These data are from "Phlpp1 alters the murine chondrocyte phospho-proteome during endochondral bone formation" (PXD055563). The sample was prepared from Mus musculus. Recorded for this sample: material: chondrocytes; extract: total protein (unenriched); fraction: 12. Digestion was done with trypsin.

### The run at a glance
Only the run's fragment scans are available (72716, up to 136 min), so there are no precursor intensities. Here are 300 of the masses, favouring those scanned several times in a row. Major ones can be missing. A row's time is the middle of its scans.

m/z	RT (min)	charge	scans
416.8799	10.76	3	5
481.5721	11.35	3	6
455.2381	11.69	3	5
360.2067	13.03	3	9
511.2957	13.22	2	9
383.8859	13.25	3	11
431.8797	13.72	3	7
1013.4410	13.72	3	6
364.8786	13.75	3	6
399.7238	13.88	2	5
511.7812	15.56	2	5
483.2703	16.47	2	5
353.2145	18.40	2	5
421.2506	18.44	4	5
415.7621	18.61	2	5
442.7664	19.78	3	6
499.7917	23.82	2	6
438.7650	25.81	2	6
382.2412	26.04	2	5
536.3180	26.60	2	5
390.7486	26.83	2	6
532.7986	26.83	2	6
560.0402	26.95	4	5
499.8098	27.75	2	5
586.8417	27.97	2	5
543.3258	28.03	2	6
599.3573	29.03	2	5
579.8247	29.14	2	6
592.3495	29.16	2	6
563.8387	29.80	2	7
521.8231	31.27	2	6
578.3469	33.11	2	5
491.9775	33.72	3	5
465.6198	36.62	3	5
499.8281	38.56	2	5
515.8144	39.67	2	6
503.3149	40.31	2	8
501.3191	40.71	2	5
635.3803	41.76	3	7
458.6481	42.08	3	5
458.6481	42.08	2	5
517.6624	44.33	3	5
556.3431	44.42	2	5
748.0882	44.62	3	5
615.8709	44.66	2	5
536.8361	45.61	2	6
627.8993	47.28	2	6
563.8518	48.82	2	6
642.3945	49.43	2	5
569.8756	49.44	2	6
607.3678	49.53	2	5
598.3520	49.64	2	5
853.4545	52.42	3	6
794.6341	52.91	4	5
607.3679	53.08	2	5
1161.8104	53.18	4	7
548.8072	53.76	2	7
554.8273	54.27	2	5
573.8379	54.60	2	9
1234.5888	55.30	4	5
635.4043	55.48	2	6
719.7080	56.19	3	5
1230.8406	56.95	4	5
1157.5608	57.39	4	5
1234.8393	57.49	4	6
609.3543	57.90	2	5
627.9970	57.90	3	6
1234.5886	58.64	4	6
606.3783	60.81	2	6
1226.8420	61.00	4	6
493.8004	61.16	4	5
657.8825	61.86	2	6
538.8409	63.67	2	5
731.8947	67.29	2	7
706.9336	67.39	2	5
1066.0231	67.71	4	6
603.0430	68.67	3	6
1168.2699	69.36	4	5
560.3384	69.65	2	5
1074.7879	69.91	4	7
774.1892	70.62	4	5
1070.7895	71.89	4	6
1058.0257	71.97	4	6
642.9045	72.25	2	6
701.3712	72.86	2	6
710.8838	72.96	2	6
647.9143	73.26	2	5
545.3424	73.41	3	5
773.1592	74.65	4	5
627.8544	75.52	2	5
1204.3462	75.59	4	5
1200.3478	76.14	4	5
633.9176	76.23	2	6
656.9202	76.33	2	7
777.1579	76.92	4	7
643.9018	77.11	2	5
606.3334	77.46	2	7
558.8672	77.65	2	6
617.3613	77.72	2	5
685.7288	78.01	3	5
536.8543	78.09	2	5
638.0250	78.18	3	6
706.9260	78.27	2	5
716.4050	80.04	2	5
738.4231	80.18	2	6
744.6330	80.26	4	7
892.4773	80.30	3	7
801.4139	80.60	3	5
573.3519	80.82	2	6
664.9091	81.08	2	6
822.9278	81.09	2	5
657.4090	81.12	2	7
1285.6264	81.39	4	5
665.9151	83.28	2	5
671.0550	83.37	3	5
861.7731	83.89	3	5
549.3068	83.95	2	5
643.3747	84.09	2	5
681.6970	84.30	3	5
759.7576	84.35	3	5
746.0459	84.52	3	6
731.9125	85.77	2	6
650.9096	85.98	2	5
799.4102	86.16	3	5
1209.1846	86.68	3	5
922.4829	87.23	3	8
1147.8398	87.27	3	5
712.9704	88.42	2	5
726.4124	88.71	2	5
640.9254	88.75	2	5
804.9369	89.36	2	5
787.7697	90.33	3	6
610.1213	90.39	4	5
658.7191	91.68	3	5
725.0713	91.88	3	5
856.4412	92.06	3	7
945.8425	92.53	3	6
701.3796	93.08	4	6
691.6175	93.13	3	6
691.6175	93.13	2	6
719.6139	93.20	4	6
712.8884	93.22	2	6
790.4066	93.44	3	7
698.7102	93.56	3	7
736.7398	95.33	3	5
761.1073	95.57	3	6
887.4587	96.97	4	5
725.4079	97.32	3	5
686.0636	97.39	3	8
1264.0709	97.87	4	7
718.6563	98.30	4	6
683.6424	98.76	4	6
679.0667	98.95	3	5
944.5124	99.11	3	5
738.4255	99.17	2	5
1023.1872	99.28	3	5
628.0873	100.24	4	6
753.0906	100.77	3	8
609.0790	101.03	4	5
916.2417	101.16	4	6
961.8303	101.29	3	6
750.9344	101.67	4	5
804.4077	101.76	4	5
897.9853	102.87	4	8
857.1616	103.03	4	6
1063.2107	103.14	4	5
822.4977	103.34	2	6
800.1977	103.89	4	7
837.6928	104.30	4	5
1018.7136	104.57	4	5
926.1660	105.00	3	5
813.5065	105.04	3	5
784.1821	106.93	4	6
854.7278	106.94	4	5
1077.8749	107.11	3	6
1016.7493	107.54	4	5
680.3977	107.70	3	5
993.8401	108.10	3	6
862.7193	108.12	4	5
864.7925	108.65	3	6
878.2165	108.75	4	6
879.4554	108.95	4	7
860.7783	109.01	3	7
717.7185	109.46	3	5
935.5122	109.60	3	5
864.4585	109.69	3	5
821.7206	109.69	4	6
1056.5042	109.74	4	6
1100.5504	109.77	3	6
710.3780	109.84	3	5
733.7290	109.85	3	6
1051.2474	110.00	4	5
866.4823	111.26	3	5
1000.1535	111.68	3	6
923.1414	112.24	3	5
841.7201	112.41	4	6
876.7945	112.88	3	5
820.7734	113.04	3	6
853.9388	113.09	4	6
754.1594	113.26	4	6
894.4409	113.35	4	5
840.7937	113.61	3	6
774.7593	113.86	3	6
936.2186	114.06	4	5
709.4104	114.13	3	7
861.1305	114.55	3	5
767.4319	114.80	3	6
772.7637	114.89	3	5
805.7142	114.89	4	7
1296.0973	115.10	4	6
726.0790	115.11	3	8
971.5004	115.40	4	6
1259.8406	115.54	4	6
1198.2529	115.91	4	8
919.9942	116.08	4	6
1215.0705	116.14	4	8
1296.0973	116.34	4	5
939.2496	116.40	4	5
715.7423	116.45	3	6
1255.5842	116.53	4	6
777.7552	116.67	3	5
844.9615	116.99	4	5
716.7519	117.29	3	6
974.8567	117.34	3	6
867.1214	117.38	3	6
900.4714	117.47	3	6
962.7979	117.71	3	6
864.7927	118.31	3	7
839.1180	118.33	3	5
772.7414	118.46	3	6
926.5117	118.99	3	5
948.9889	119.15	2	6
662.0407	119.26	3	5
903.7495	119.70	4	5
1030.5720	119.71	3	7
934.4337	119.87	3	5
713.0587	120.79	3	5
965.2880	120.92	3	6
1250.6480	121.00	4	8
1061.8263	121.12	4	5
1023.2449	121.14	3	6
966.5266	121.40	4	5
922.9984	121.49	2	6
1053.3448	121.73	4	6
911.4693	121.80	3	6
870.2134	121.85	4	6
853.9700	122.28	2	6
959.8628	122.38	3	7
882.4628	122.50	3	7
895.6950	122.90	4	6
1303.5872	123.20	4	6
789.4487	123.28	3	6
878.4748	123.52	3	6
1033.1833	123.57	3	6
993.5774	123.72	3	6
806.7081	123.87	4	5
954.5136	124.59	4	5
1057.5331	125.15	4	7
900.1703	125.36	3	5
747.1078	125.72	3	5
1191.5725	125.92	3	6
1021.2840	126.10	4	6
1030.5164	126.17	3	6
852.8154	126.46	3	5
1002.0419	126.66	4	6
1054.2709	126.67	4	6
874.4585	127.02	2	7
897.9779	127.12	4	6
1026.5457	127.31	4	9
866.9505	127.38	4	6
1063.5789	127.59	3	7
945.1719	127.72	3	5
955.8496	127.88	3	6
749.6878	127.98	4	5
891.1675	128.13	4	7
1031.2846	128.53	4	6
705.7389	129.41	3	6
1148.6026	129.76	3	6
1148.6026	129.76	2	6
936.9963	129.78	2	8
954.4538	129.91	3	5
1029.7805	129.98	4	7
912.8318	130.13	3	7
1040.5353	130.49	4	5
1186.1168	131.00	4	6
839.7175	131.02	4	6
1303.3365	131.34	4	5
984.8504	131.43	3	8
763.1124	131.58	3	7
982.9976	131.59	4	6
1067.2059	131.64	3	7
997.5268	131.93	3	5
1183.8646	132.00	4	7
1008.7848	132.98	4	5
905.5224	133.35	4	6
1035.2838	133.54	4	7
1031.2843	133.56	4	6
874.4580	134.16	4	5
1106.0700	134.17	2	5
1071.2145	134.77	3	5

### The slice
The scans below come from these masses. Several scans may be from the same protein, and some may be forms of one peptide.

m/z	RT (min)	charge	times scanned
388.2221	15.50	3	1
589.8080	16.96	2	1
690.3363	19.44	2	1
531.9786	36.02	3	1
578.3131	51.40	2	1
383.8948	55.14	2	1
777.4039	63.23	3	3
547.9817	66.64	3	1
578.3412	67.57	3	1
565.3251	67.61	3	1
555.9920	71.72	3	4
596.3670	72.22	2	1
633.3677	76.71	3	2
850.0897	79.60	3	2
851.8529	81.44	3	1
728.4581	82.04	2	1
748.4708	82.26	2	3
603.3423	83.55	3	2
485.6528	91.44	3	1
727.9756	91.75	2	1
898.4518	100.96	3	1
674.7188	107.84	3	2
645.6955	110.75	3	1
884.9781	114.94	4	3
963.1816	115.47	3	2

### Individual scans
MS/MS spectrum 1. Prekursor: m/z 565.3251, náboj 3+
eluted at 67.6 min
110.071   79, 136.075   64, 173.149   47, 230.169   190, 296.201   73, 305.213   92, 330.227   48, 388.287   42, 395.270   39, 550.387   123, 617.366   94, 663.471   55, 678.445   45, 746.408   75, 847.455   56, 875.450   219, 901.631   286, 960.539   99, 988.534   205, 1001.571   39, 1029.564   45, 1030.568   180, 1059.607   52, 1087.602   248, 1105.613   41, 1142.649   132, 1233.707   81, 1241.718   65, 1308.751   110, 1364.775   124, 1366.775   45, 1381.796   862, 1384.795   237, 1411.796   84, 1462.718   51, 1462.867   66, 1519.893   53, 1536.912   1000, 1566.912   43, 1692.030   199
Possible peptides: no peptide assigned

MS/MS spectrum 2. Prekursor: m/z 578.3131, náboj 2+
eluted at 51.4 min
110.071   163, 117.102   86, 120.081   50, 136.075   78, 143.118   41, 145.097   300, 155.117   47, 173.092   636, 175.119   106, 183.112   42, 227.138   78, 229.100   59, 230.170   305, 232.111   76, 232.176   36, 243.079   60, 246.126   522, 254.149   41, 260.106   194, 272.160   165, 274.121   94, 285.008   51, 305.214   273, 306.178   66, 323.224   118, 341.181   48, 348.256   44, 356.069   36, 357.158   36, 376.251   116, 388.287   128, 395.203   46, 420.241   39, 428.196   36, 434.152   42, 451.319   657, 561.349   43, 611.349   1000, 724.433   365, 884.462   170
Possible peptides:
1. TAVC(cam)LC(cam)K(tmtpro) (0.98)
Protein: FAT atypical cadherin 1 (Fat1, A0A1L1SQU7)
Peak annotations:
| m/z | ion |
|---|---|
| 451.319 | y1 |
| 611.349 | y2 |
| 724.433 | y3 |
| 884.462 | y4 |
| 173.092 | b2 |
| 272.160 | b3 |
| 254.149 | b3-H2O |
| 145.097 | a2 |
| 232.111 | int VC(cam)-CO |
| 246.126 | int C(cam)L-CO |
| 260.106 | int VC(cam) |
| 274.121 | int C(cam)L |
| 434.152 | int C(cam)LC(cam) |
| 305.214 | cleaved tag |

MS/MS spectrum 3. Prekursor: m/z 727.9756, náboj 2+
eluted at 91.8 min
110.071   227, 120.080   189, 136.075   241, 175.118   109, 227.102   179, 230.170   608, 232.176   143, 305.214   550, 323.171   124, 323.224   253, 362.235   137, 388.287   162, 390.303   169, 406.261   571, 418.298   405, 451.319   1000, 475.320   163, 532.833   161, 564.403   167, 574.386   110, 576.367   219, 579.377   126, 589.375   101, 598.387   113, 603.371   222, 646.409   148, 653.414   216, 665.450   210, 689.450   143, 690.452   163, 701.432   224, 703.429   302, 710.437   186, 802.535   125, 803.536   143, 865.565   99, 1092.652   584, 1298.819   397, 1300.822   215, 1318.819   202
Possible peptides:
1. (tmtpro)-LTGLITTK(tmtpro) (0.95)
Protein: FAT atypical cadherin 1 (Fat1, A0A1L1SQU7)
Peak annotations:
| m/z | ion |
|---|---|
| 451.319 | y1 |
| 653.414 | y3 |
| 418.298 | b1 |
| 576.367 | b3 |
| 689.450 | b4 |
| 802.535 | b5 |
| 390.303 | a1 |
| 305.214 | cleaved tag |

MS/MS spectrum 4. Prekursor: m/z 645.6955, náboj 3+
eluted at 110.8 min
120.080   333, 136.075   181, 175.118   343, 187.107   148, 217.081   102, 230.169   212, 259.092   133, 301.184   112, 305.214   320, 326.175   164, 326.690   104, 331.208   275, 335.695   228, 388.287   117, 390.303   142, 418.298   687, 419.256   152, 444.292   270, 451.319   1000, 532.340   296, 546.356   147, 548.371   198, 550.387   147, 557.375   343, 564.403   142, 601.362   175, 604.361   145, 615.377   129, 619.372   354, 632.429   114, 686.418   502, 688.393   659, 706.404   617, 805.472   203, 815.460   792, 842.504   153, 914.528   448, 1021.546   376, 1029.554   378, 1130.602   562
Possible peptides:
1. (tmtpro)-INSSVTDVEEIIGVR (0.99)
Protein: FAT atypical cadherin 1 (Fat1, A0A1L1SQU7)
Peak annotations:
| m/z | ion |
|---|---|
| 175.118 | y1 |
| 331.208 | y3 |
| 444.292 | y4 |
| 557.375 | y5 |
| 686.418 | y6 |
| 815.460 | y7 |
| 914.528 | y8 |
| 1029.554 | y9 |
| 1130.602 | y10 |
| 418.298 | b1 |
| 532.340 | b2 |
| 619.372 | b3 |
| 706.404 | b4 |
| 805.472 | b5 |
| 1021.546 | b7 |
| 601.362 | b3-H2O |
| 688.393 | b4-H2O |
| 390.303 | a1 |
| 187.107 | int SV |
| 217.081 | int TD |
| 259.092 | int EE |
| 305.214 | cleaved tag |

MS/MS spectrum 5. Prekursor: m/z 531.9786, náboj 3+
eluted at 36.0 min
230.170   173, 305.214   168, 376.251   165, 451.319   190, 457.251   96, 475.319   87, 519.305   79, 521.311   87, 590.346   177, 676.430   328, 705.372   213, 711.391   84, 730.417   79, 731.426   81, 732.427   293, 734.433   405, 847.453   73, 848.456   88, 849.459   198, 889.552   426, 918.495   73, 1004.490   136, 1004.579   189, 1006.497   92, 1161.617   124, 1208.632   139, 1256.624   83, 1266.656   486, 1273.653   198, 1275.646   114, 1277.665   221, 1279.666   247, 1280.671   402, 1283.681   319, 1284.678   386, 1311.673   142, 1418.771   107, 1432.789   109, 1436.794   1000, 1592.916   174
Possible peptides:
1. (tmtpro)-AVDN(deam)GRPQK(tmtpro) (0.99)
Protein: FAT atypical cadherin 1 (Fat1, A0A1L1SQU7)
Peak annotations:
| m/z | ion |
|---|---|
| 451.319 | y1 |
| 676.430 | y3 |
| 889.552 | y5 |
| 1004.579 | y6 |
| 376.251 | b1 |
| 475.319 | b2 |
| 590.346 | b3 |
| 705.372 | b4 |
| 918.495 | b6 |
| 305.214 | cleaved tag |

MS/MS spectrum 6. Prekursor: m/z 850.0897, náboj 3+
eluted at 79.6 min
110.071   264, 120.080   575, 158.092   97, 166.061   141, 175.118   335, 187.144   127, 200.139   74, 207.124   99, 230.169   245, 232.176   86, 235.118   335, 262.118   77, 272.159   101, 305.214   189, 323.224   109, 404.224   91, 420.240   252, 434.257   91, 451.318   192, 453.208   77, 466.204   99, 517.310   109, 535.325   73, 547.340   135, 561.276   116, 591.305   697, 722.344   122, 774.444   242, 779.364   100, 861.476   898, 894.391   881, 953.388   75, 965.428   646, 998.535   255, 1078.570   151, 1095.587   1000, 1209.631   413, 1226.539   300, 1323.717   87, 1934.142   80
Possible peptides:
1. (tmtpro)-DGNMGDAFNINPHSGSIITQR (0.99)
Protein: FAT atypical cadherin 1 (Fat1, A0A1L1SQU7)
Peak annotations:
| m/z | ion |
|---|---|
| 175.118 | y1 |
| 404.224 | y3 |
| 517.310 | y4 |
| 774.444 | y7 |
| 861.476 | y8 |
| 998.535 | y9 |
| 1095.587 | y10 |
| 1209.631 | y11 |
| 420.240 | b1 |
| 591.305 | b3 |
| 722.344 | b4 |
| 779.364 | b5 |
| 894.391 | b6 |
| 965.428 | b7 |
| 1226.539 | b9 |
| 158.092 | y1-NH3 |
| 1078.570 | y10-NH3 |
| 207.124 | int PH-CO |
| 235.118 | int PH |
| 262.118 | int FN |
| 466.204 | int PHSGS |
| 110.071 | imm. H |
| 120.080 | imm. F |
| 305.214 | cleaved tag |

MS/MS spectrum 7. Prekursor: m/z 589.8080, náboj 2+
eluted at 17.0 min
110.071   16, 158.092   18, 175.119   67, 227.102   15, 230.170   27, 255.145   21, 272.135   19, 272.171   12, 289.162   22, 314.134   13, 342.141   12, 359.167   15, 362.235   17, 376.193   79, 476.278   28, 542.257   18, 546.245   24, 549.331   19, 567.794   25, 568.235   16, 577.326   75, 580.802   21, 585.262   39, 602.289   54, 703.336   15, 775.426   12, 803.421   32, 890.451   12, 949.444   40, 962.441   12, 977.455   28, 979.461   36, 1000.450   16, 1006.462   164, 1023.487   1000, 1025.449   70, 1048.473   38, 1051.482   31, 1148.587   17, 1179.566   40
Possible peptides:
1. (tmtpro)-GNTPESNR (0.99)
Protein: FAT atypical cadherin 1 (Fat1, A0A1L1SQU7)
Peak annotations:
| m/z | ion |
|---|---|
| 175.119 | y1 |
| 289.162 | y2 |
| 376.193 | y3 |
| 602.289 | y5 |
| 703.336 | y6 |
| 362.235 | b1 |
| 476.278 | b2 |
| 577.326 | b3 |
| 803.421 | b5 |
| 890.451 | b6 |
| 158.092 | y1-NH3 |
| 272.135 | y2-NH3 |
| 359.167 | y3-NH3 |
| 585.262 | y5-NH3 |
| 549.331 | a3 |
| 775.426 | a5 |
| 580.802 | parent-H2O++ |
| 314.134 | int PES |

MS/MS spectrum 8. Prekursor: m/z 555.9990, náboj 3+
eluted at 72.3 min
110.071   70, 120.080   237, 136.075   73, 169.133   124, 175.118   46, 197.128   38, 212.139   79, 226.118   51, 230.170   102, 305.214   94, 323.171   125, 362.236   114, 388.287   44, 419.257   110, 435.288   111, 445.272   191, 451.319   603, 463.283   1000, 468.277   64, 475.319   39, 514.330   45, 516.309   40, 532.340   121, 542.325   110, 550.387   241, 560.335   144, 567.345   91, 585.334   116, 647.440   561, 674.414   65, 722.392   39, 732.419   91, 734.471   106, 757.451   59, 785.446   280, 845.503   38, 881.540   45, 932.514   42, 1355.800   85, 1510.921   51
Possible peptides:
1. (tmtpro)-GTPPQFSPVK(tmtpro) (0.99)
Protein: FAT atypical cadherin 1 (Fat1, A0A1L1SQU7)
Peak annotations:
| m/z | ion |
|---|---|
| 451.319 | y1 |
| 550.387 | y2 |
| 647.440 | y3 |
| 734.471 | y4 |
| 881.540 | y5 |
| 362.236 | b1 |
| 463.283 | b2 |
| 560.335 | b3 |
| 785.446 | b5 |
| 932.514 | b6 |
| 445.272 | b2-H2O |
| 542.325 | b3-H2O |
| 435.288 | a2 |
| 532.340 | a3 |
| 757.451 | a5 |
| 169.133 | int PV-CO |
| 197.128 | int PV |
| 226.118 | int PQ |
| 323.171 | int PPQ |
| 120.080 | imm. F |
| 305.214 | cleaved tag |
Looks chimeric with: (tmtpro)-AVQELVHPVVDR, 3+, precursor 555.99. Ions: y1 175.118, b2 475.319, y5 585.334, y6 722.392, b4 732.419, b5 845.503

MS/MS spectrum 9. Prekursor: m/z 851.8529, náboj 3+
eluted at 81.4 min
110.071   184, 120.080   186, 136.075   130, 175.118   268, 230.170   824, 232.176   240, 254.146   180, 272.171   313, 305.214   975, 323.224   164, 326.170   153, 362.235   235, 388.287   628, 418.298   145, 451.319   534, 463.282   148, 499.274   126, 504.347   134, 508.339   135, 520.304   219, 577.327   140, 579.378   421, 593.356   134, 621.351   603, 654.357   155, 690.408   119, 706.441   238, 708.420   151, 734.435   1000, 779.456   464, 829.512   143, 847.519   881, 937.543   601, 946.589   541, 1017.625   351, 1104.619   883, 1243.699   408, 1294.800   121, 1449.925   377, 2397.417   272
Possible peptides:
1. (tmtpro)-GTGTIIVAK(tmtpro)PLDAEQK(tmtpro) (0.99)
Protein: FAT atypical cadherin 1 (Fat1, A0A1L1SQU7)
Peak annotations:
| m/z | ion |
|---|---|
| 451.319 | y1 |
| 579.378 | y2 |
| 708.420 | y3 |
| 779.456 | y4 |
| 1104.619 | y7 |
| 362.235 | b1 |
| 463.282 | b2 |
| 520.304 | b3 |
| 621.351 | b4 |
| 734.435 | b5 |
| 847.519 | b6 |
| 946.589 | b7 |
| 1017.625 | b8 |
| 1449.925 | b9 |
| 690.408 | y3-H2O |
| 829.512 | b6-H2O |
| 593.356 | a4 |
| 706.441 | a5 |
| 326.170 | int PLD |
| 504.347 | int AK(tmtpro) |
| 305.214 | cleaved tag |

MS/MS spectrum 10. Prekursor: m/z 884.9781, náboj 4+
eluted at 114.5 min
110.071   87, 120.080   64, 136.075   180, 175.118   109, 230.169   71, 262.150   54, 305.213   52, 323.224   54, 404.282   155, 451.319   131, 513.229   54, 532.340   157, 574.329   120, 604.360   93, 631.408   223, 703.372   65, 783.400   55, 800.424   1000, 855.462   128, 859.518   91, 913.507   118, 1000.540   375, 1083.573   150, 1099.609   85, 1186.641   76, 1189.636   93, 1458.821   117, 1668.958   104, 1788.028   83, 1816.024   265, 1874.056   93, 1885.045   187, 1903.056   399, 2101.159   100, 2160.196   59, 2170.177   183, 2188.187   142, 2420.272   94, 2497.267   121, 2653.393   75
Possible peptides:
1. (tmtpro)-VQVLDTNDLRPLFSPTSYSVSLPENTAIR (0.99)
Protein: FAT atypical cadherin 1 (Fat1, A0A1L1SQU7)
Peak annotations:
| m/z | ion |
|---|---|
| 175.118 | y1 |
| 574.329 | y5 |
| 703.372 | y6 |
| 800.424 | y7 |
| 913.507 | y8 |
| 1000.540 | y9 |
| 1099.609 | y10 |
| 1186.641 | y11 |
| 404.282 | b1 |
| 532.340 | b2 |
| 631.408 | b3 |
| 859.518 | b5 |
| 1189.636 | b8 |
| 1458.821 | b10 |
| 1668.958 | b12 |
| 1816.024 | b13 |
| 1903.056 | b14 |
| 2101.159 | b16 |
| 2188.187 | b17 |
| 783.400 | y7-NH3 |
| 1885.045 | b14-H2O |
| 2170.177 | b17-H2O |
| 2420.272 | b19-H2O |
| 1788.028 | a13 |
| 2160.196 | a17 |
| 513.229 | int PENTA |
| 120.080 | imm. F |
| 136.075 | imm. Y |
| 305.213 | cleaved tag |

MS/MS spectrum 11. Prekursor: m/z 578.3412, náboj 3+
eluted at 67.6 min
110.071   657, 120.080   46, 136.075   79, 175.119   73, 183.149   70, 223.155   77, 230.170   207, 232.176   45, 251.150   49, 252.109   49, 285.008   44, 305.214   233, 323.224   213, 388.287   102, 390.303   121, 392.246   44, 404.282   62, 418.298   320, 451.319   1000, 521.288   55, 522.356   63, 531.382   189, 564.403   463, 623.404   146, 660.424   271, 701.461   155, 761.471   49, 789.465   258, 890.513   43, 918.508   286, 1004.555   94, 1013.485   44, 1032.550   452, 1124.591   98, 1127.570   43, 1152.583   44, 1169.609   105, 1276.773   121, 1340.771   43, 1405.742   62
Possible peptides:
1. (tmtpro)-ILEEENHIK(tmtpro) (0.99)
Protein: Exportin-5 (Xpo5, Q924C1)
Peak annotations:
| m/z | ion |
|---|---|
| 451.319 | y1 |
| 564.403 | y2 |
| 701.461 | y3 |
| 418.298 | b1 |
| 531.382 | b2 |
| 660.424 | b3 |
| 789.465 | b4 |
| 918.508 | b5 |
| 1032.550 | b6 |
| 1169.609 | b7 |
| 1152.583 | b7-NH3 |
| 390.303 | a1 |
| 761.471 | a4 |
| 890.513 | a5 |
| 1004.555 | a6 |
| 223.155 | int HI-CO |
| 251.150 | int HI |
| 252.109 | int NH |
| 110.071 | imm. H |
| 305.214 | cleaved tag |

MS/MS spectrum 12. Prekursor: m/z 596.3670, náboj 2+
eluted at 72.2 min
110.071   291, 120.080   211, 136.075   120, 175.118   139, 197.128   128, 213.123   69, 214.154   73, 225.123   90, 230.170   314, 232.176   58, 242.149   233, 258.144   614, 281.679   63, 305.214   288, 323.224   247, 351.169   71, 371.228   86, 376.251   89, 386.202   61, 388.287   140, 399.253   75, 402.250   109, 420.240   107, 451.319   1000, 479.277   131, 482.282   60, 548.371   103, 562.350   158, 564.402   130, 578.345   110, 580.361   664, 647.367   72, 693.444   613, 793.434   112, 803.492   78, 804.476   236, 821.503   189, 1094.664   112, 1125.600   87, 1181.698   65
Possible peptides:
1. SGIIQLEK(tmtpro) (0.99)
Protein: FAT atypical cadherin 1 (Fat1, A0A1L1SQU7)
Peak annotations:
| m/z | ion |
|---|---|
| 451.319 | y1 |
| 580.361 | y2 |
| 693.444 | y3 |
| 821.503 | y4 |
| 258.144 | b3 |
| 371.228 | b4 |
| 562.350 | y2-H2O |
| 803.492 | y4-H2O |
| 804.476 | y4-NH3 |
| 402.250 | y4-H2O++ |
| 214.154 | int IQ-CO |
| 242.149 | int IQ |
| 305.214 | cleaved tag |

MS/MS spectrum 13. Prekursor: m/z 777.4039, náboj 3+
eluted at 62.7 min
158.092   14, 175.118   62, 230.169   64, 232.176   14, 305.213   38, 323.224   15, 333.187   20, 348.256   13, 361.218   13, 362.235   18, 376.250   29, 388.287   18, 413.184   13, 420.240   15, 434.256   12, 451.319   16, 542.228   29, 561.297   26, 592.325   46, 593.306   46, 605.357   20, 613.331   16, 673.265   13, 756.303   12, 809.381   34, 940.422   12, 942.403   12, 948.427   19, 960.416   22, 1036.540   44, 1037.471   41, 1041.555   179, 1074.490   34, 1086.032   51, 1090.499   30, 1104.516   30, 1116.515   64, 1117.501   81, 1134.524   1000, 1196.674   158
Possible peptides:
1. (tmtpro)-ATDK(tmtpro)GDPPMSEMTSVR (0.99)
Protein: FAT atypical cadherin 1 (Fat1, A0A1L1SQU7)
Peak annotations:
| m/z | ion |
|---|---|
| 175.118 | y1 |
| 361.218 | y3 |
| 593.306 | y5 |
| 809.381 | y7 |
| 940.422 | y8 |
| 1037.471 | y9 |
| 1134.524 | y10 |
| 376.250 | b1 |
| 592.325 | b3 |
| 1196.674 | b6 |
| 158.092 | y1-NH3 |
| 1116.515 | y10-H2O |
| 1117.501 | y10-NH3 |
| 348.256 | a1 |
| 413.184 | int PPMS |
| 542.228 | int PPMSE |
| 605.357 | int DK(tmtpro)G |
| 673.265 | int PPMSEM |
| 305.213 | cleaved tag |

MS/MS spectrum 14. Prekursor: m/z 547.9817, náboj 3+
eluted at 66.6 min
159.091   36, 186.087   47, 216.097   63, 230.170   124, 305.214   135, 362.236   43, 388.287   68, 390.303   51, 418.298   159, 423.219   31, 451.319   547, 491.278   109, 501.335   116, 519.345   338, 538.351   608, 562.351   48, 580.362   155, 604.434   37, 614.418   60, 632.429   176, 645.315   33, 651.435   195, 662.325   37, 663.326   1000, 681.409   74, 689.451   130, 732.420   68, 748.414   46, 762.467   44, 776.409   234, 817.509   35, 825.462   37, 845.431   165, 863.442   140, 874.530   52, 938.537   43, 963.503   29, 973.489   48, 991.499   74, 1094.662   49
Possible peptides:
1. (tmtpro)-GEGDLSQLSK(tmtpro) (0.99)
Protein: Spliceosome-associated protein CWC15 homolog (Cwc15, Q9JHS9)
Peak annotations:
| m/z | ion |
|---|---|
| 451.319 | y1 |
| 538.351 | y2 |
| 651.435 | y3 |
| 362.236 | b1 |
| 491.278 | b2 |
| 663.326 | b4 |
| 776.409 | b5 |
| 863.442 | b6 |
| 991.499 | b7 |
| 762.467 | y4-NH3 |
| 645.315 | b4-H2O |
| 845.431 | b6-H2O |
| 973.489 | b7-H2O |
| 748.414 | a5 |
| 963.503 | a7 |
| 216.097 | int SQ |
| 305.214 | cleaved tag |
Looks chimeric with: (tmtpro)-ITIGQGSTEK(tmtpro), 3+, precursor 547.99. Ions: b2 519.345, y2 580.362, b3 632.429, y3 681.409, b4 689.451, b5 817.509, y5 825.462, b6 874.530

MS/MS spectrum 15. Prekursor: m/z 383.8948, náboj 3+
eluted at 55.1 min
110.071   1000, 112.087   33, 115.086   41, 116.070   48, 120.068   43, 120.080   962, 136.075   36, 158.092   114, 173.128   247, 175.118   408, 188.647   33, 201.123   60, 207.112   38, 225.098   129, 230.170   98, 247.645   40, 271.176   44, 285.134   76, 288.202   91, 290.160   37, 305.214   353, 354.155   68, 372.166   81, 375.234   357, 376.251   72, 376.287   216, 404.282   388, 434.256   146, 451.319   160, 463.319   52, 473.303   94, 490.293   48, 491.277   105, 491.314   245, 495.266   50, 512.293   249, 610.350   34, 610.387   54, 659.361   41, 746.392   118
Possible peptides:
1. (tmtpro)-VSFHSLR (0.99)
Protein: FAT atypical cadherin 1 (Fat1, A0A1L1SQU7)
Peak annotations:
| m/z | ion |
|---|---|
| 175.118 | y1 |
| 288.202 | y2 |
| 375.234 | y3 |
| 512.293 | y4 |
| 659.361 | y5 |
| 746.392 | y6 |
| 404.282 | b1 |
| 491.314 | b2 |
| 158.092 | y1-NH3 |
| 271.176 | y2-NH3 |
| 495.266 | y4-NH3 |
| 247.645 | y4-H2O++ |
| 473.303 | b2-H2O |
| 376.287 | a1 |
| 463.319 | a2 |
| 610.387 | a3 |
| 173.128 | int SL-CO |
| 201.123 | int SL |
| 225.098 | int HS |
| 285.134 | int FH |
| 354.155 | int SFH-H2O |
| 372.166 | int SFH |
| 110.071 | imm. H |
| 112.087 | imm. R-NH3 |
| 120.080 | imm. F |
| 305.214 | cleaved tag |

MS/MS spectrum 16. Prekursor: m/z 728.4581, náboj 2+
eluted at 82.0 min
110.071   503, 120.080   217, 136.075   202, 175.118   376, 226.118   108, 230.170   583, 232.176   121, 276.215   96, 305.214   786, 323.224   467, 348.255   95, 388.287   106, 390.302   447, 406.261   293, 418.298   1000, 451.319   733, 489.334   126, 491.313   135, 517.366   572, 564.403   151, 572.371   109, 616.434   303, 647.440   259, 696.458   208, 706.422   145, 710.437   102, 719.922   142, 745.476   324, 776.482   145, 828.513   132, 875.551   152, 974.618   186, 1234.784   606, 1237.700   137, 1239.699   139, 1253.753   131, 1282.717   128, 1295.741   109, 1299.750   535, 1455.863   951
Possible peptides:
1. (tmtpro)-IVVEM(ox)IK(tmtpro) (0.99)
Protein: Exportin-5 (Xpo5, Q924C1)
Peak annotations:
| m/z | ion |
|---|---|
| 451.319 | y1 |
| 564.403 | y2 |
| 418.298 | b1 |
| 517.366 | b2 |
| 616.434 | b3 |
| 745.476 | b4 |
| 647.440 | y3-CH4SO |
| 776.482 | y4-CH4SO |
| 875.551 | y5-CH4SO |
| 974.618 | y6-CH4SO |
| 828.513 | b5-CH4SO |
| 390.302 | a1 |
| 696.458 | parent-CH4SO++ |
| 305.214 | cleaved tag |

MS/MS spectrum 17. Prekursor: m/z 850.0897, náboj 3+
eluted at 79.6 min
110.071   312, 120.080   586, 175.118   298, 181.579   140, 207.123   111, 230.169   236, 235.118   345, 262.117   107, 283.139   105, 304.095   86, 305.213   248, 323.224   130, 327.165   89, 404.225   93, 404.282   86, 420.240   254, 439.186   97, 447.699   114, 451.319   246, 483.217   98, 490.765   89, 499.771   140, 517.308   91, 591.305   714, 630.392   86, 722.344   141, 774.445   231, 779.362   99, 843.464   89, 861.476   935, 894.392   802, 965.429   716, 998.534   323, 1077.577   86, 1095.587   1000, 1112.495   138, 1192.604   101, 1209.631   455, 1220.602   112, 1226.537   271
The same precursor as scan 6 and at about the same time. Shared peaks include scan 6's y1, y3, y4, y7, y8, y9, y10 and y11.
Possible peptides:
1. (tmtpro)-DGNMGDAFNINPHSGSIITQR (0.99)
Protein: FAT atypical cadherin 1 (Fat1, A0A1L1SQU7)
Peak annotations:
| m/z | ion |
|---|---|
| 175.118 | y1 |
| 404.225 | y3 |
| 517.308 | y4 |
| 630.392 | y5 |
| 774.445 | y7 |
| 861.476 | y8 |
| 998.534 | y9 |
| 499.771 | y9++ |
| 1095.587 | y10 |
| 1209.631 | y11 |
| 420.240 | b1 |
| 591.305 | b3 |
| 722.344 | b4 |
| 779.362 | b5 |
| 894.392 | b6 |
| 965.429 | b7 |
| 1112.495 | b8 |
| 1226.537 | b9 |
| 843.464 | y8-H2O |
| 490.765 | y9-H2O++ |
| 1077.577 | y10-H2O |
| 1192.604 | y11-NH3 |
| 207.123 | int PH-CO |
| 235.118 | int PH |
| 262.117 | int FN |
| 304.095 | int MGD |
| 110.071 | imm. H |
| 120.080 | imm. F |
| 305.213 | cleaved tag |

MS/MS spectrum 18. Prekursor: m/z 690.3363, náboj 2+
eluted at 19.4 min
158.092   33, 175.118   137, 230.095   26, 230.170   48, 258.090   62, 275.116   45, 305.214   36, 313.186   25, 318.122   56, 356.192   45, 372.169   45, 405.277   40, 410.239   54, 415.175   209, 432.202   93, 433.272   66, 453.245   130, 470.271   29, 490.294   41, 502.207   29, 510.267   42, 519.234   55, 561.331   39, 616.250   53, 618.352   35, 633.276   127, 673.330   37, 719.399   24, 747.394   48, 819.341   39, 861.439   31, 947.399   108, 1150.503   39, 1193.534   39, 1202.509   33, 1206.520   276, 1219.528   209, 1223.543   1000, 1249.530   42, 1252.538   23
Possible peptides:
1. (tmtpro)-QGAGENSPC(cam)R (0.99)
Protein: FAT atypical cadherin 1 (Fat1, A0A1L1SQU7)
Peak annotations:
| m/z | ion |
|---|---|
| 175.118 | y1 |
| 432.202 | y3 |
| 519.234 | y4 |
| 633.276 | y5 |
| 819.341 | y7 |
| 947.399 | y9 |
| 433.272 | b1 |
| 490.294 | b2 |
| 561.331 | b3 |
| 618.352 | b4 |
| 747.394 | b5 |
| 861.439 | b6 |
| 158.092 | y1-NH3 |
| 318.122 | y2-NH3 |
| 415.175 | y3-NH3 |
| 502.207 | y4-NH3 |
| 616.250 | y5-NH3 |
| 405.277 | a1 |
| 719.399 | a5 |
| 305.214 | cleaved tag |

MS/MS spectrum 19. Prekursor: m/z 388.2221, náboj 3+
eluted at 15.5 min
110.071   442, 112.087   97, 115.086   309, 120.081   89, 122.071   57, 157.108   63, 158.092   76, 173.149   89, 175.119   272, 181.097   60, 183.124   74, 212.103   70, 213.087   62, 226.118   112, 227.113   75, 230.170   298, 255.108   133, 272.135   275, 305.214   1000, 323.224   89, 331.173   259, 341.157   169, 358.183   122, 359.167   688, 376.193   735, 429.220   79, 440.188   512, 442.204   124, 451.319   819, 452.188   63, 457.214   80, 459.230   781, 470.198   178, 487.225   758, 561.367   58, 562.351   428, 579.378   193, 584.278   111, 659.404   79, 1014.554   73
Possible peptides:
1. RDSQPQK(tmtpro) (0.99)
Protein: KRR1 small subunit processome component homolog (Krr1, Q8BGA5)
Peak annotations:
| m/z | ion |
|---|---|
| 451.319 | y1 |
| 579.378 | y2 |
| 272.135 | b2 |
| 359.167 | b3 |
| 487.225 | b4 |
| 584.278 | b5 |
| 561.367 | y2-H2O |
| 562.351 | y2-NH3 |
| 659.404 | y3-NH3 |
| 255.108 | b2-NH3 |
| 341.157 | b3-H2O |
| 470.198 | b4-NH3 |
| 331.173 | a3 |
| 459.230 | a4 |
| 226.118 | int QP |
| 112.087 | imm. R-NH3 |
| 305.214 | cleaved tag |

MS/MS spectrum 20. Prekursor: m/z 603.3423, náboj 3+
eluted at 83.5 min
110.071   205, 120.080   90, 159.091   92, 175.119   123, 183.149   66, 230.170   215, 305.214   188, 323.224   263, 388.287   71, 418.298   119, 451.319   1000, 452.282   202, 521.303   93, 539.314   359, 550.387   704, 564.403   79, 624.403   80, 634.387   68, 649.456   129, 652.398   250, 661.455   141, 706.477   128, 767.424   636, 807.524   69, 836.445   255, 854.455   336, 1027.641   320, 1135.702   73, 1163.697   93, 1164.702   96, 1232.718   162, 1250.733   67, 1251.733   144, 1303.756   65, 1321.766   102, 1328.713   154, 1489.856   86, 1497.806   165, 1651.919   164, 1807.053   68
Possible peptides:
1. (tmtpro)-FSIDSM(ox)TGVVK(tmtpro) (0.99)
Protein: FAT atypical cadherin 1 (Fat1, A0A1L1SQU7)
Peak annotations:
| m/z | ion |
|---|---|
| 451.319 | y1 |
| 550.387 | y2 |
| 649.456 | y3 |
| 706.477 | y4 |
| 807.524 | y5 |
| 521.303 | y7++ |
| 452.282 | b1 |
| 539.314 | b2 |
| 652.398 | b3 |
| 767.424 | b4 |
| 854.455 | b5 |
| 634.387 | b3-H2O |
| 836.445 | b5-H2O |
| 624.403 | a3 |
| 120.080 | imm. F |
| 305.214 | cleaved tag |

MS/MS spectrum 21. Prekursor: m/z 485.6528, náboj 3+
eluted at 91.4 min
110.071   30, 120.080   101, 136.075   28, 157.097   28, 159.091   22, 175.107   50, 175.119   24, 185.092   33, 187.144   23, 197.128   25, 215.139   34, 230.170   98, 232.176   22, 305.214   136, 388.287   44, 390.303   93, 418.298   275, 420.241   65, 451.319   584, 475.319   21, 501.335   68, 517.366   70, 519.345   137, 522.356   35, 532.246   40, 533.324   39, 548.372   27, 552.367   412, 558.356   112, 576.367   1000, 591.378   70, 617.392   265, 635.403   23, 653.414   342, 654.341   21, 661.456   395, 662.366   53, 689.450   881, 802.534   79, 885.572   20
The same neutral mass as scan 3, in a different charge state and at about the same time. The peaks in common include scan 3's b1, b3, b4, b5, y1 and y3.
Possible peptides:
1. (tmtpro)-LTGLITTK(tmtpro) (0.99)
Protein: FAT atypical cadherin 1 (Fat1, A0A1L1SQU7)
Peak annotations:
| m/z | ion |
|---|---|
| 451.319 | y1 |
| 552.367 | y2 |
| 653.414 | y3 |
| 418.298 | b1 |
| 519.345 | b2 |
| 576.367 | b3 |
| 689.450 | b4 |
| 802.534 | b5 |
| 635.403 | y3-H2O |
| 501.335 | b2-H2O |
| 558.356 | b3-H2O |
| 885.572 | b6-H2O |
| 390.303 | a1 |
| 548.372 | a3 |
| 661.456 | a4 |
| 187.144 | int IT-CO |
| 197.128 | int IT-H2O |
| 215.139 | int IT |
| 305.214 | cleaved tag |

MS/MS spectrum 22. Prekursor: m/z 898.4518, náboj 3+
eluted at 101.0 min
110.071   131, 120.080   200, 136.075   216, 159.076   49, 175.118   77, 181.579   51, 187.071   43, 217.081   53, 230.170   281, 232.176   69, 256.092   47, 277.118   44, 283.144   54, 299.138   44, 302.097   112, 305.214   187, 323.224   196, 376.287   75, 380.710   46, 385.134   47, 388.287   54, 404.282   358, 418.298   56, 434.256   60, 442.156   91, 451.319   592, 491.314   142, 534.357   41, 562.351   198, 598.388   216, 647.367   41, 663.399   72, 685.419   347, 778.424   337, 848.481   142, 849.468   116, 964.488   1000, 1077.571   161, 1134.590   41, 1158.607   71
Possible peptides:
1. (tmtpro)-VSATDADIGTNGEFYYSFK(tmtpro) (0.90)
Protein: FAT atypical cadherin 1 (Fat1, A0A1L1SQU7)
Peak annotations:
| m/z | ion |
|---|---|
| 451.319 | y1 |
| 598.388 | y2 |
| 685.419 | y3 |
| 848.481 | y4 |
| 1158.607 | y6 |
| 404.282 | b1 |
| 491.314 | b2 |
| 562.351 | b3 |
| 663.399 | b4 |
| 778.424 | b5 |
| 849.468 | b6 |
| 964.488 | b7 |
| 1077.571 | b8 |
| 1134.590 | b9 |
| 376.287 | a1 |
| 534.357 | a3 |
| 159.076 | int SA |
| 187.071 | int DA |
| 217.081 | int TD |
| 277.118 | int EF |
| 302.097 | int DAD |
| 120.080 | imm. F |
| 136.075 | imm. Y |
| 305.214 | cleaved tag |

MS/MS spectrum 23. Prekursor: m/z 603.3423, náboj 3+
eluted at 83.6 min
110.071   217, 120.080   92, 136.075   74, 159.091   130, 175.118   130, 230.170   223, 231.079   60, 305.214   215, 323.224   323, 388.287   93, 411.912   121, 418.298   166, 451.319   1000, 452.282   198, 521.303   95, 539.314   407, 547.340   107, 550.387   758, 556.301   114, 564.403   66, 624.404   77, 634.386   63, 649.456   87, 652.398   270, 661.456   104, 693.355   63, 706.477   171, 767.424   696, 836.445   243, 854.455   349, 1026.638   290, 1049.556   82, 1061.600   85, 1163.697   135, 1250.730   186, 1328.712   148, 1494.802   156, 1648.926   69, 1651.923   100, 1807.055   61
Same precursor as scan 20 and at about the same time. Shared peaks include that scan's b3, b4, b5, y1, y2, y3, y4 and y7++.
Possible peptides:
1. (tmtpro)-FSIDSM(ox)TGVVK(tmtpro) (0.99)
Protein: FAT atypical cadherin 1 (Fat1, A0A1L1SQU7)
Peak annotations:
| m/z | ion |
|---|---|
| 451.319 | y1 |
| 550.387 | y2 |
| 649.456 | y3 |
| 706.477 | y4 |
| 521.303 | y7++ |
| 452.282 | b1 |
| 539.314 | b2 |
| 652.398 | b3 |
| 767.424 | b4 |
| 854.455 | b5 |
| 634.386 | b3-H2O |
| 836.445 | b5-H2O |
| 624.404 | a3 |
| 120.080 | imm. F |
| 305.214 | cleaved tag |

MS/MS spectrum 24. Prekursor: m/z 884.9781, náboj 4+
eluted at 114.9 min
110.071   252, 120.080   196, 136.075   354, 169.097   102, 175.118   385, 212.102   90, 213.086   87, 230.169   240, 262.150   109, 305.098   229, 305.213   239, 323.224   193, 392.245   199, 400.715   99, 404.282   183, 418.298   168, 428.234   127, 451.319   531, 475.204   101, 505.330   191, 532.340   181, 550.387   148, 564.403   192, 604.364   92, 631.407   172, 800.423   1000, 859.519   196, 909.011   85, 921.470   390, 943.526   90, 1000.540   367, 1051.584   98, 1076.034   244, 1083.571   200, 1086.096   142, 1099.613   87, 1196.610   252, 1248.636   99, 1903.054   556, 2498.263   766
The same precursor as scan 10 and at about the same time. Recurring here: scan 10's b2, b3, b5, b14, y1, y7, y9 and y10.
Possible peptides:
1. (tmtpro)-VQVLDTNDLRPLFSPTSYSVSLPENTAIR (0.90)
Protein: FAT atypical cadherin 1 (Fat1, A0A1L1SQU7)
Peak annotations:
| m/z | ion |
|---|---|
| 175.118 | y1 |
| 800.423 | y7 |
| 400.715 | y7++ |
| 1000.540 | y9 |
| 1099.613 | y10 |
| 404.282 | b1 |
| 532.340 | b2 |
| 631.407 | b3 |
| 859.519 | b5 |
| 1903.054 | b14 |
| 120.080 | imm. F |
| 136.075 | imm. Y |
| 305.213 | cleaved tag |

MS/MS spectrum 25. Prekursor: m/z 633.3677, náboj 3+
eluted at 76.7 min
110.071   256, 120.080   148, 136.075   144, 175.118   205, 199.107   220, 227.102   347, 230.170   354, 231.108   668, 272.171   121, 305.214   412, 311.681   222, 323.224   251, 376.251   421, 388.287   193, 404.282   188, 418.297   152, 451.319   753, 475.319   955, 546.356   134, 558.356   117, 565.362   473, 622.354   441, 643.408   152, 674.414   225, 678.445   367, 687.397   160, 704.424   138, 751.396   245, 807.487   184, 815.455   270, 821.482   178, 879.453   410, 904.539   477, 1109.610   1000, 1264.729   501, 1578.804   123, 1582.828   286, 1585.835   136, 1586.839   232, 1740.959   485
Possible peptides:
1. (tmtpro)-AVM(ox)EQIPEINK(tmtpro) isolated at M+2 (0.99)
Protein: Exportin-5 (Xpo5, Q924C1)
Peak annotations:
| m/z | ion |
|---|---|
| 451.319 | y1 |
| 565.362 | y2 |
| 678.445 | y3 |
| 807.487 | y4 |
| 904.539 | y5 |
| 376.251 | b1 |
| 475.319 | b2 |
| 622.354 | b3 |
| 751.396 | b4 |
| 879.453 | b5 |
| 558.356 | b3-CH4SO |
| 687.397 | b4-CH4SO |
| 815.455 | b5-CH4SO |
| 305.214 | cleaved tag |

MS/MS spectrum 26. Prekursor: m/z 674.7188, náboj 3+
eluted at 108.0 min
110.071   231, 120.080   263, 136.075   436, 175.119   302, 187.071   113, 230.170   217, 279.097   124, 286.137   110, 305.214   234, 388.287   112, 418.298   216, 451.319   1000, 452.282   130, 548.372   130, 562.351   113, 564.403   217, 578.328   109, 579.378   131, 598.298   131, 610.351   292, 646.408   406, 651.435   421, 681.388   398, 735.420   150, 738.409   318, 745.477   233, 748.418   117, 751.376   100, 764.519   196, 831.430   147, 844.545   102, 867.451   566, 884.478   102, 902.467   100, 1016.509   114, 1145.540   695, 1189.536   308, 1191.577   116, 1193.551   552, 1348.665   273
Possible peptides:
1. (tmtpro)-FSAAGEYDILSIK(tmtpro) (0.99)
Protein: FAT atypical cadherin 1 (Fat1, A0A1L1SQU7)
Peak annotations:
| m/z | ion |
|---|---|
| 451.319 | y1 |
| 564.403 | y2 |
| 651.435 | y3 |
| 764.519 | y4 |
| 452.282 | b1 |
| 610.351 | b3 |
| 681.388 | b4 |
| 738.409 | b5 |
| 867.451 | b6 |
| 1145.540 | b8 |
| 187.071 | int GE |
| 279.097 | int YD |
| 120.080 | imm. F |
| 136.075 | imm. Y |
| 305.214 | cleaved tag |

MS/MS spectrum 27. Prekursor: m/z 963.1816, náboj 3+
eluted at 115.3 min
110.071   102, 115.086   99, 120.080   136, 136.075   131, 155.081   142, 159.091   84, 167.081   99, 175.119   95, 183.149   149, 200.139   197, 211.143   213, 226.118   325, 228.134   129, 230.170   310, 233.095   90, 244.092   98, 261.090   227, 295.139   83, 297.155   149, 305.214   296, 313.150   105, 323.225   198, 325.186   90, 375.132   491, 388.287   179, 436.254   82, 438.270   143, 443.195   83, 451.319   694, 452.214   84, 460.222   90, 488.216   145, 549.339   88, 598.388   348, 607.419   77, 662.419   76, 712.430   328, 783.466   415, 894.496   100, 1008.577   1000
Possible peptides:
1. MENILSGNPLLNLTGPSQPQANFK(tmtpro) (0.90)
Protein: Spliceosome-associated protein CWC15 homolog (Cwc15, Q9JHS9)
Peak annotations:
| m/z | ion |
|---|---|
| 451.319 | y1 |
| 598.388 | y2 |
| 712.430 | y3 |
| 783.466 | y4 |
| 1008.577 | y6 |
| 261.090 | b2 |
| 375.132 | b3 |
| 488.216 | b4 |
| 894.496 | y5-NH3 |
| 233.095 | a2 |
| 460.222 | a4 |
| 155.081 | int GP |
| 183.149 | int PL-CO |
| 200.139 | int NI-CO |
| 211.143 | int PL |
| 226.118 | int QP |
| 228.134 | int NI |
| 244.092 | int EN |
| 295.139 | int PSQ-H2O |
| 297.155 | int PQA |
| 313.150 | int PSQ |
| 325.186 | int NPL |
| 438.270 | int NPLL |
| 120.080 | imm. F |
| 305.214 | cleaved tag |

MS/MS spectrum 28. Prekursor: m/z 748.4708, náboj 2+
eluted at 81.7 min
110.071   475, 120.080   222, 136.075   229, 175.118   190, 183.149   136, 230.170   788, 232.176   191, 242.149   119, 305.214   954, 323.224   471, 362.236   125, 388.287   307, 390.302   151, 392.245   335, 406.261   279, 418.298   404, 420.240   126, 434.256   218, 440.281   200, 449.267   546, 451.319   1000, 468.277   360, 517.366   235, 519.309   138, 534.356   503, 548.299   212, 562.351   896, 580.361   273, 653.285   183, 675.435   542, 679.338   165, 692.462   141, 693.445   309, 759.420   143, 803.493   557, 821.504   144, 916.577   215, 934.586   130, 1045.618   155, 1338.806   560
Against scan 12, the neutral mass is about 304.21 Da heavier. Shared peaks include that scan's y1, y2, y3 and y4. Shifted by that mass: that scan's b3 to 562.351, b4 to 675.435.
Possible peptides:
1. (tmtpro)-SGIIQLEK(tmtpro) (0.99)
Protein: FAT atypical cadherin 1 (Fat1, A0A1L1SQU7)
Peak annotations:
| m/z | ion |
|---|---|
| 451.319 | y1 |
| 580.361 | y2 |
| 693.445 | y3 |
| 821.504 | y4 |
| 934.586 | y5 |
| 392.245 | b1 |
| 449.267 | b2 |
| 562.351 | b3 |
| 675.435 | b4 |
| 803.493 | b5 |
| 916.577 | b6 |
| 1045.618 | b7 |
| 534.356 | a3 |
| 242.149 | int IQ |
| 305.214 | cleaved tag |

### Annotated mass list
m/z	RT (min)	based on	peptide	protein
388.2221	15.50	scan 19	RDSQPQK(tmtpro)	Krr1
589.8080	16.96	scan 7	(tmtpro)-GNTPESNR	Fat1
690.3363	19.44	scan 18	(tmtpro)-QGAGENSPC(cam)R	Fat1
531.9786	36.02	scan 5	(tmtpro)-AVDN(deam)GRPQK(tmtpro)	Fat1
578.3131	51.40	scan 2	TAVC(cam)LC(cam)K(tmtpro)	Fat1
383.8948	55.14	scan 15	(tmtpro)-VSFHSLR	Fat1
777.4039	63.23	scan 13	(tmtpro)-ATDK(tmtpro)GDPPMSEMTSVR	Fat1
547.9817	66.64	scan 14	(tmtpro)-GEGDLSQLSK(tmtpro)	Cwc15
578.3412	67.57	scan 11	(tmtpro)-ILEEENHIK(tmtpro)	Xpo5
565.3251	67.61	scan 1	unlabelled	-
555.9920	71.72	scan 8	(tmtpro)-GTPPQFSPVK(tmtpro)	Fat1
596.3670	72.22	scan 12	SGIIQLEK(tmtpro)	Fat1
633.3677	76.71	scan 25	(tmtpro)-AVM(ox)EQIPEINK(tmtpro) isolated at M+2	Xpo5
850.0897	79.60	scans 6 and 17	(tmtpro)-DGNMGDAFNINPHSGSIITQR	Fat1
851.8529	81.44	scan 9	(tmtpro)-GTGTIIVAK(tmtpro)PLDAEQK(tmtpro)	Fat1
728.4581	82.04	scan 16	(tmtpro)-IVVEM(ox)IK(tmtpro)	Xpo5
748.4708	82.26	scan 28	(tmtpro)-SGIIQLEK(tmtpro)	Fat1
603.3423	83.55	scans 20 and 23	(tmtpro)-FSIDSM(ox)TGVVK(tmtpro)	Fat1
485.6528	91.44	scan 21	(tmtpro)-LTGLITTK(tmtpro)	Fat1
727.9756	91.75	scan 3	(tmtpro)-LTGLITTK(tmtpro)	Fat1
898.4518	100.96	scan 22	(tmtpro)-VSATDADIGTNGEFYYSFK(tmtpro)	Fat1
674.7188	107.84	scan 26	(tmtpro)-FSAAGEYDILSIK(tmtpro)	Fat1
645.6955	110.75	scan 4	(tmtpro)-INSSVTDVEEIIGVR	Fat1
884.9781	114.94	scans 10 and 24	(tmtpro)-VQVLDTNDLRPLFSPTSYSVSLPENTAIR	Fat1
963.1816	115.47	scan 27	MENILSGNPLLNLTGPSQPQANFK(tmtpro)	Cwc15

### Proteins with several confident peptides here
- Scans 2, 3, 4, 5, 6, 7, 8, 9, 10, 12, 13, 15, 17, 18, 20, 21, 22, 23, 24, 26 and 28: 16 peptides of FAT atypical cadherin 1 (Fat1, A0A1L1SQU7). These scans cover residues 138-166, 172-190, 343-352, 639-645, 869-879, 1316-1337, 1432-1447, 1664-1679, 1728-1748, 2676-2683, 2765-2772, 3203-3210, 3740-3754, 3802-3808 and 4561-4570 of its 4645 residues.
- Scans 11, 16 and 25: 3 peptides of Exportin-5 (Xpo5, Q924C1). These scans cover residues 105-113, 119-125 and 1113-1123 of its 1204 residues.
- Scans 14 and 27: 2 peptides of Spliceosome-associated protein CWC15 homolog (Cwc15, Q9JHS9). These scans cover residues 19-28 and 160-183 of its 229 residues.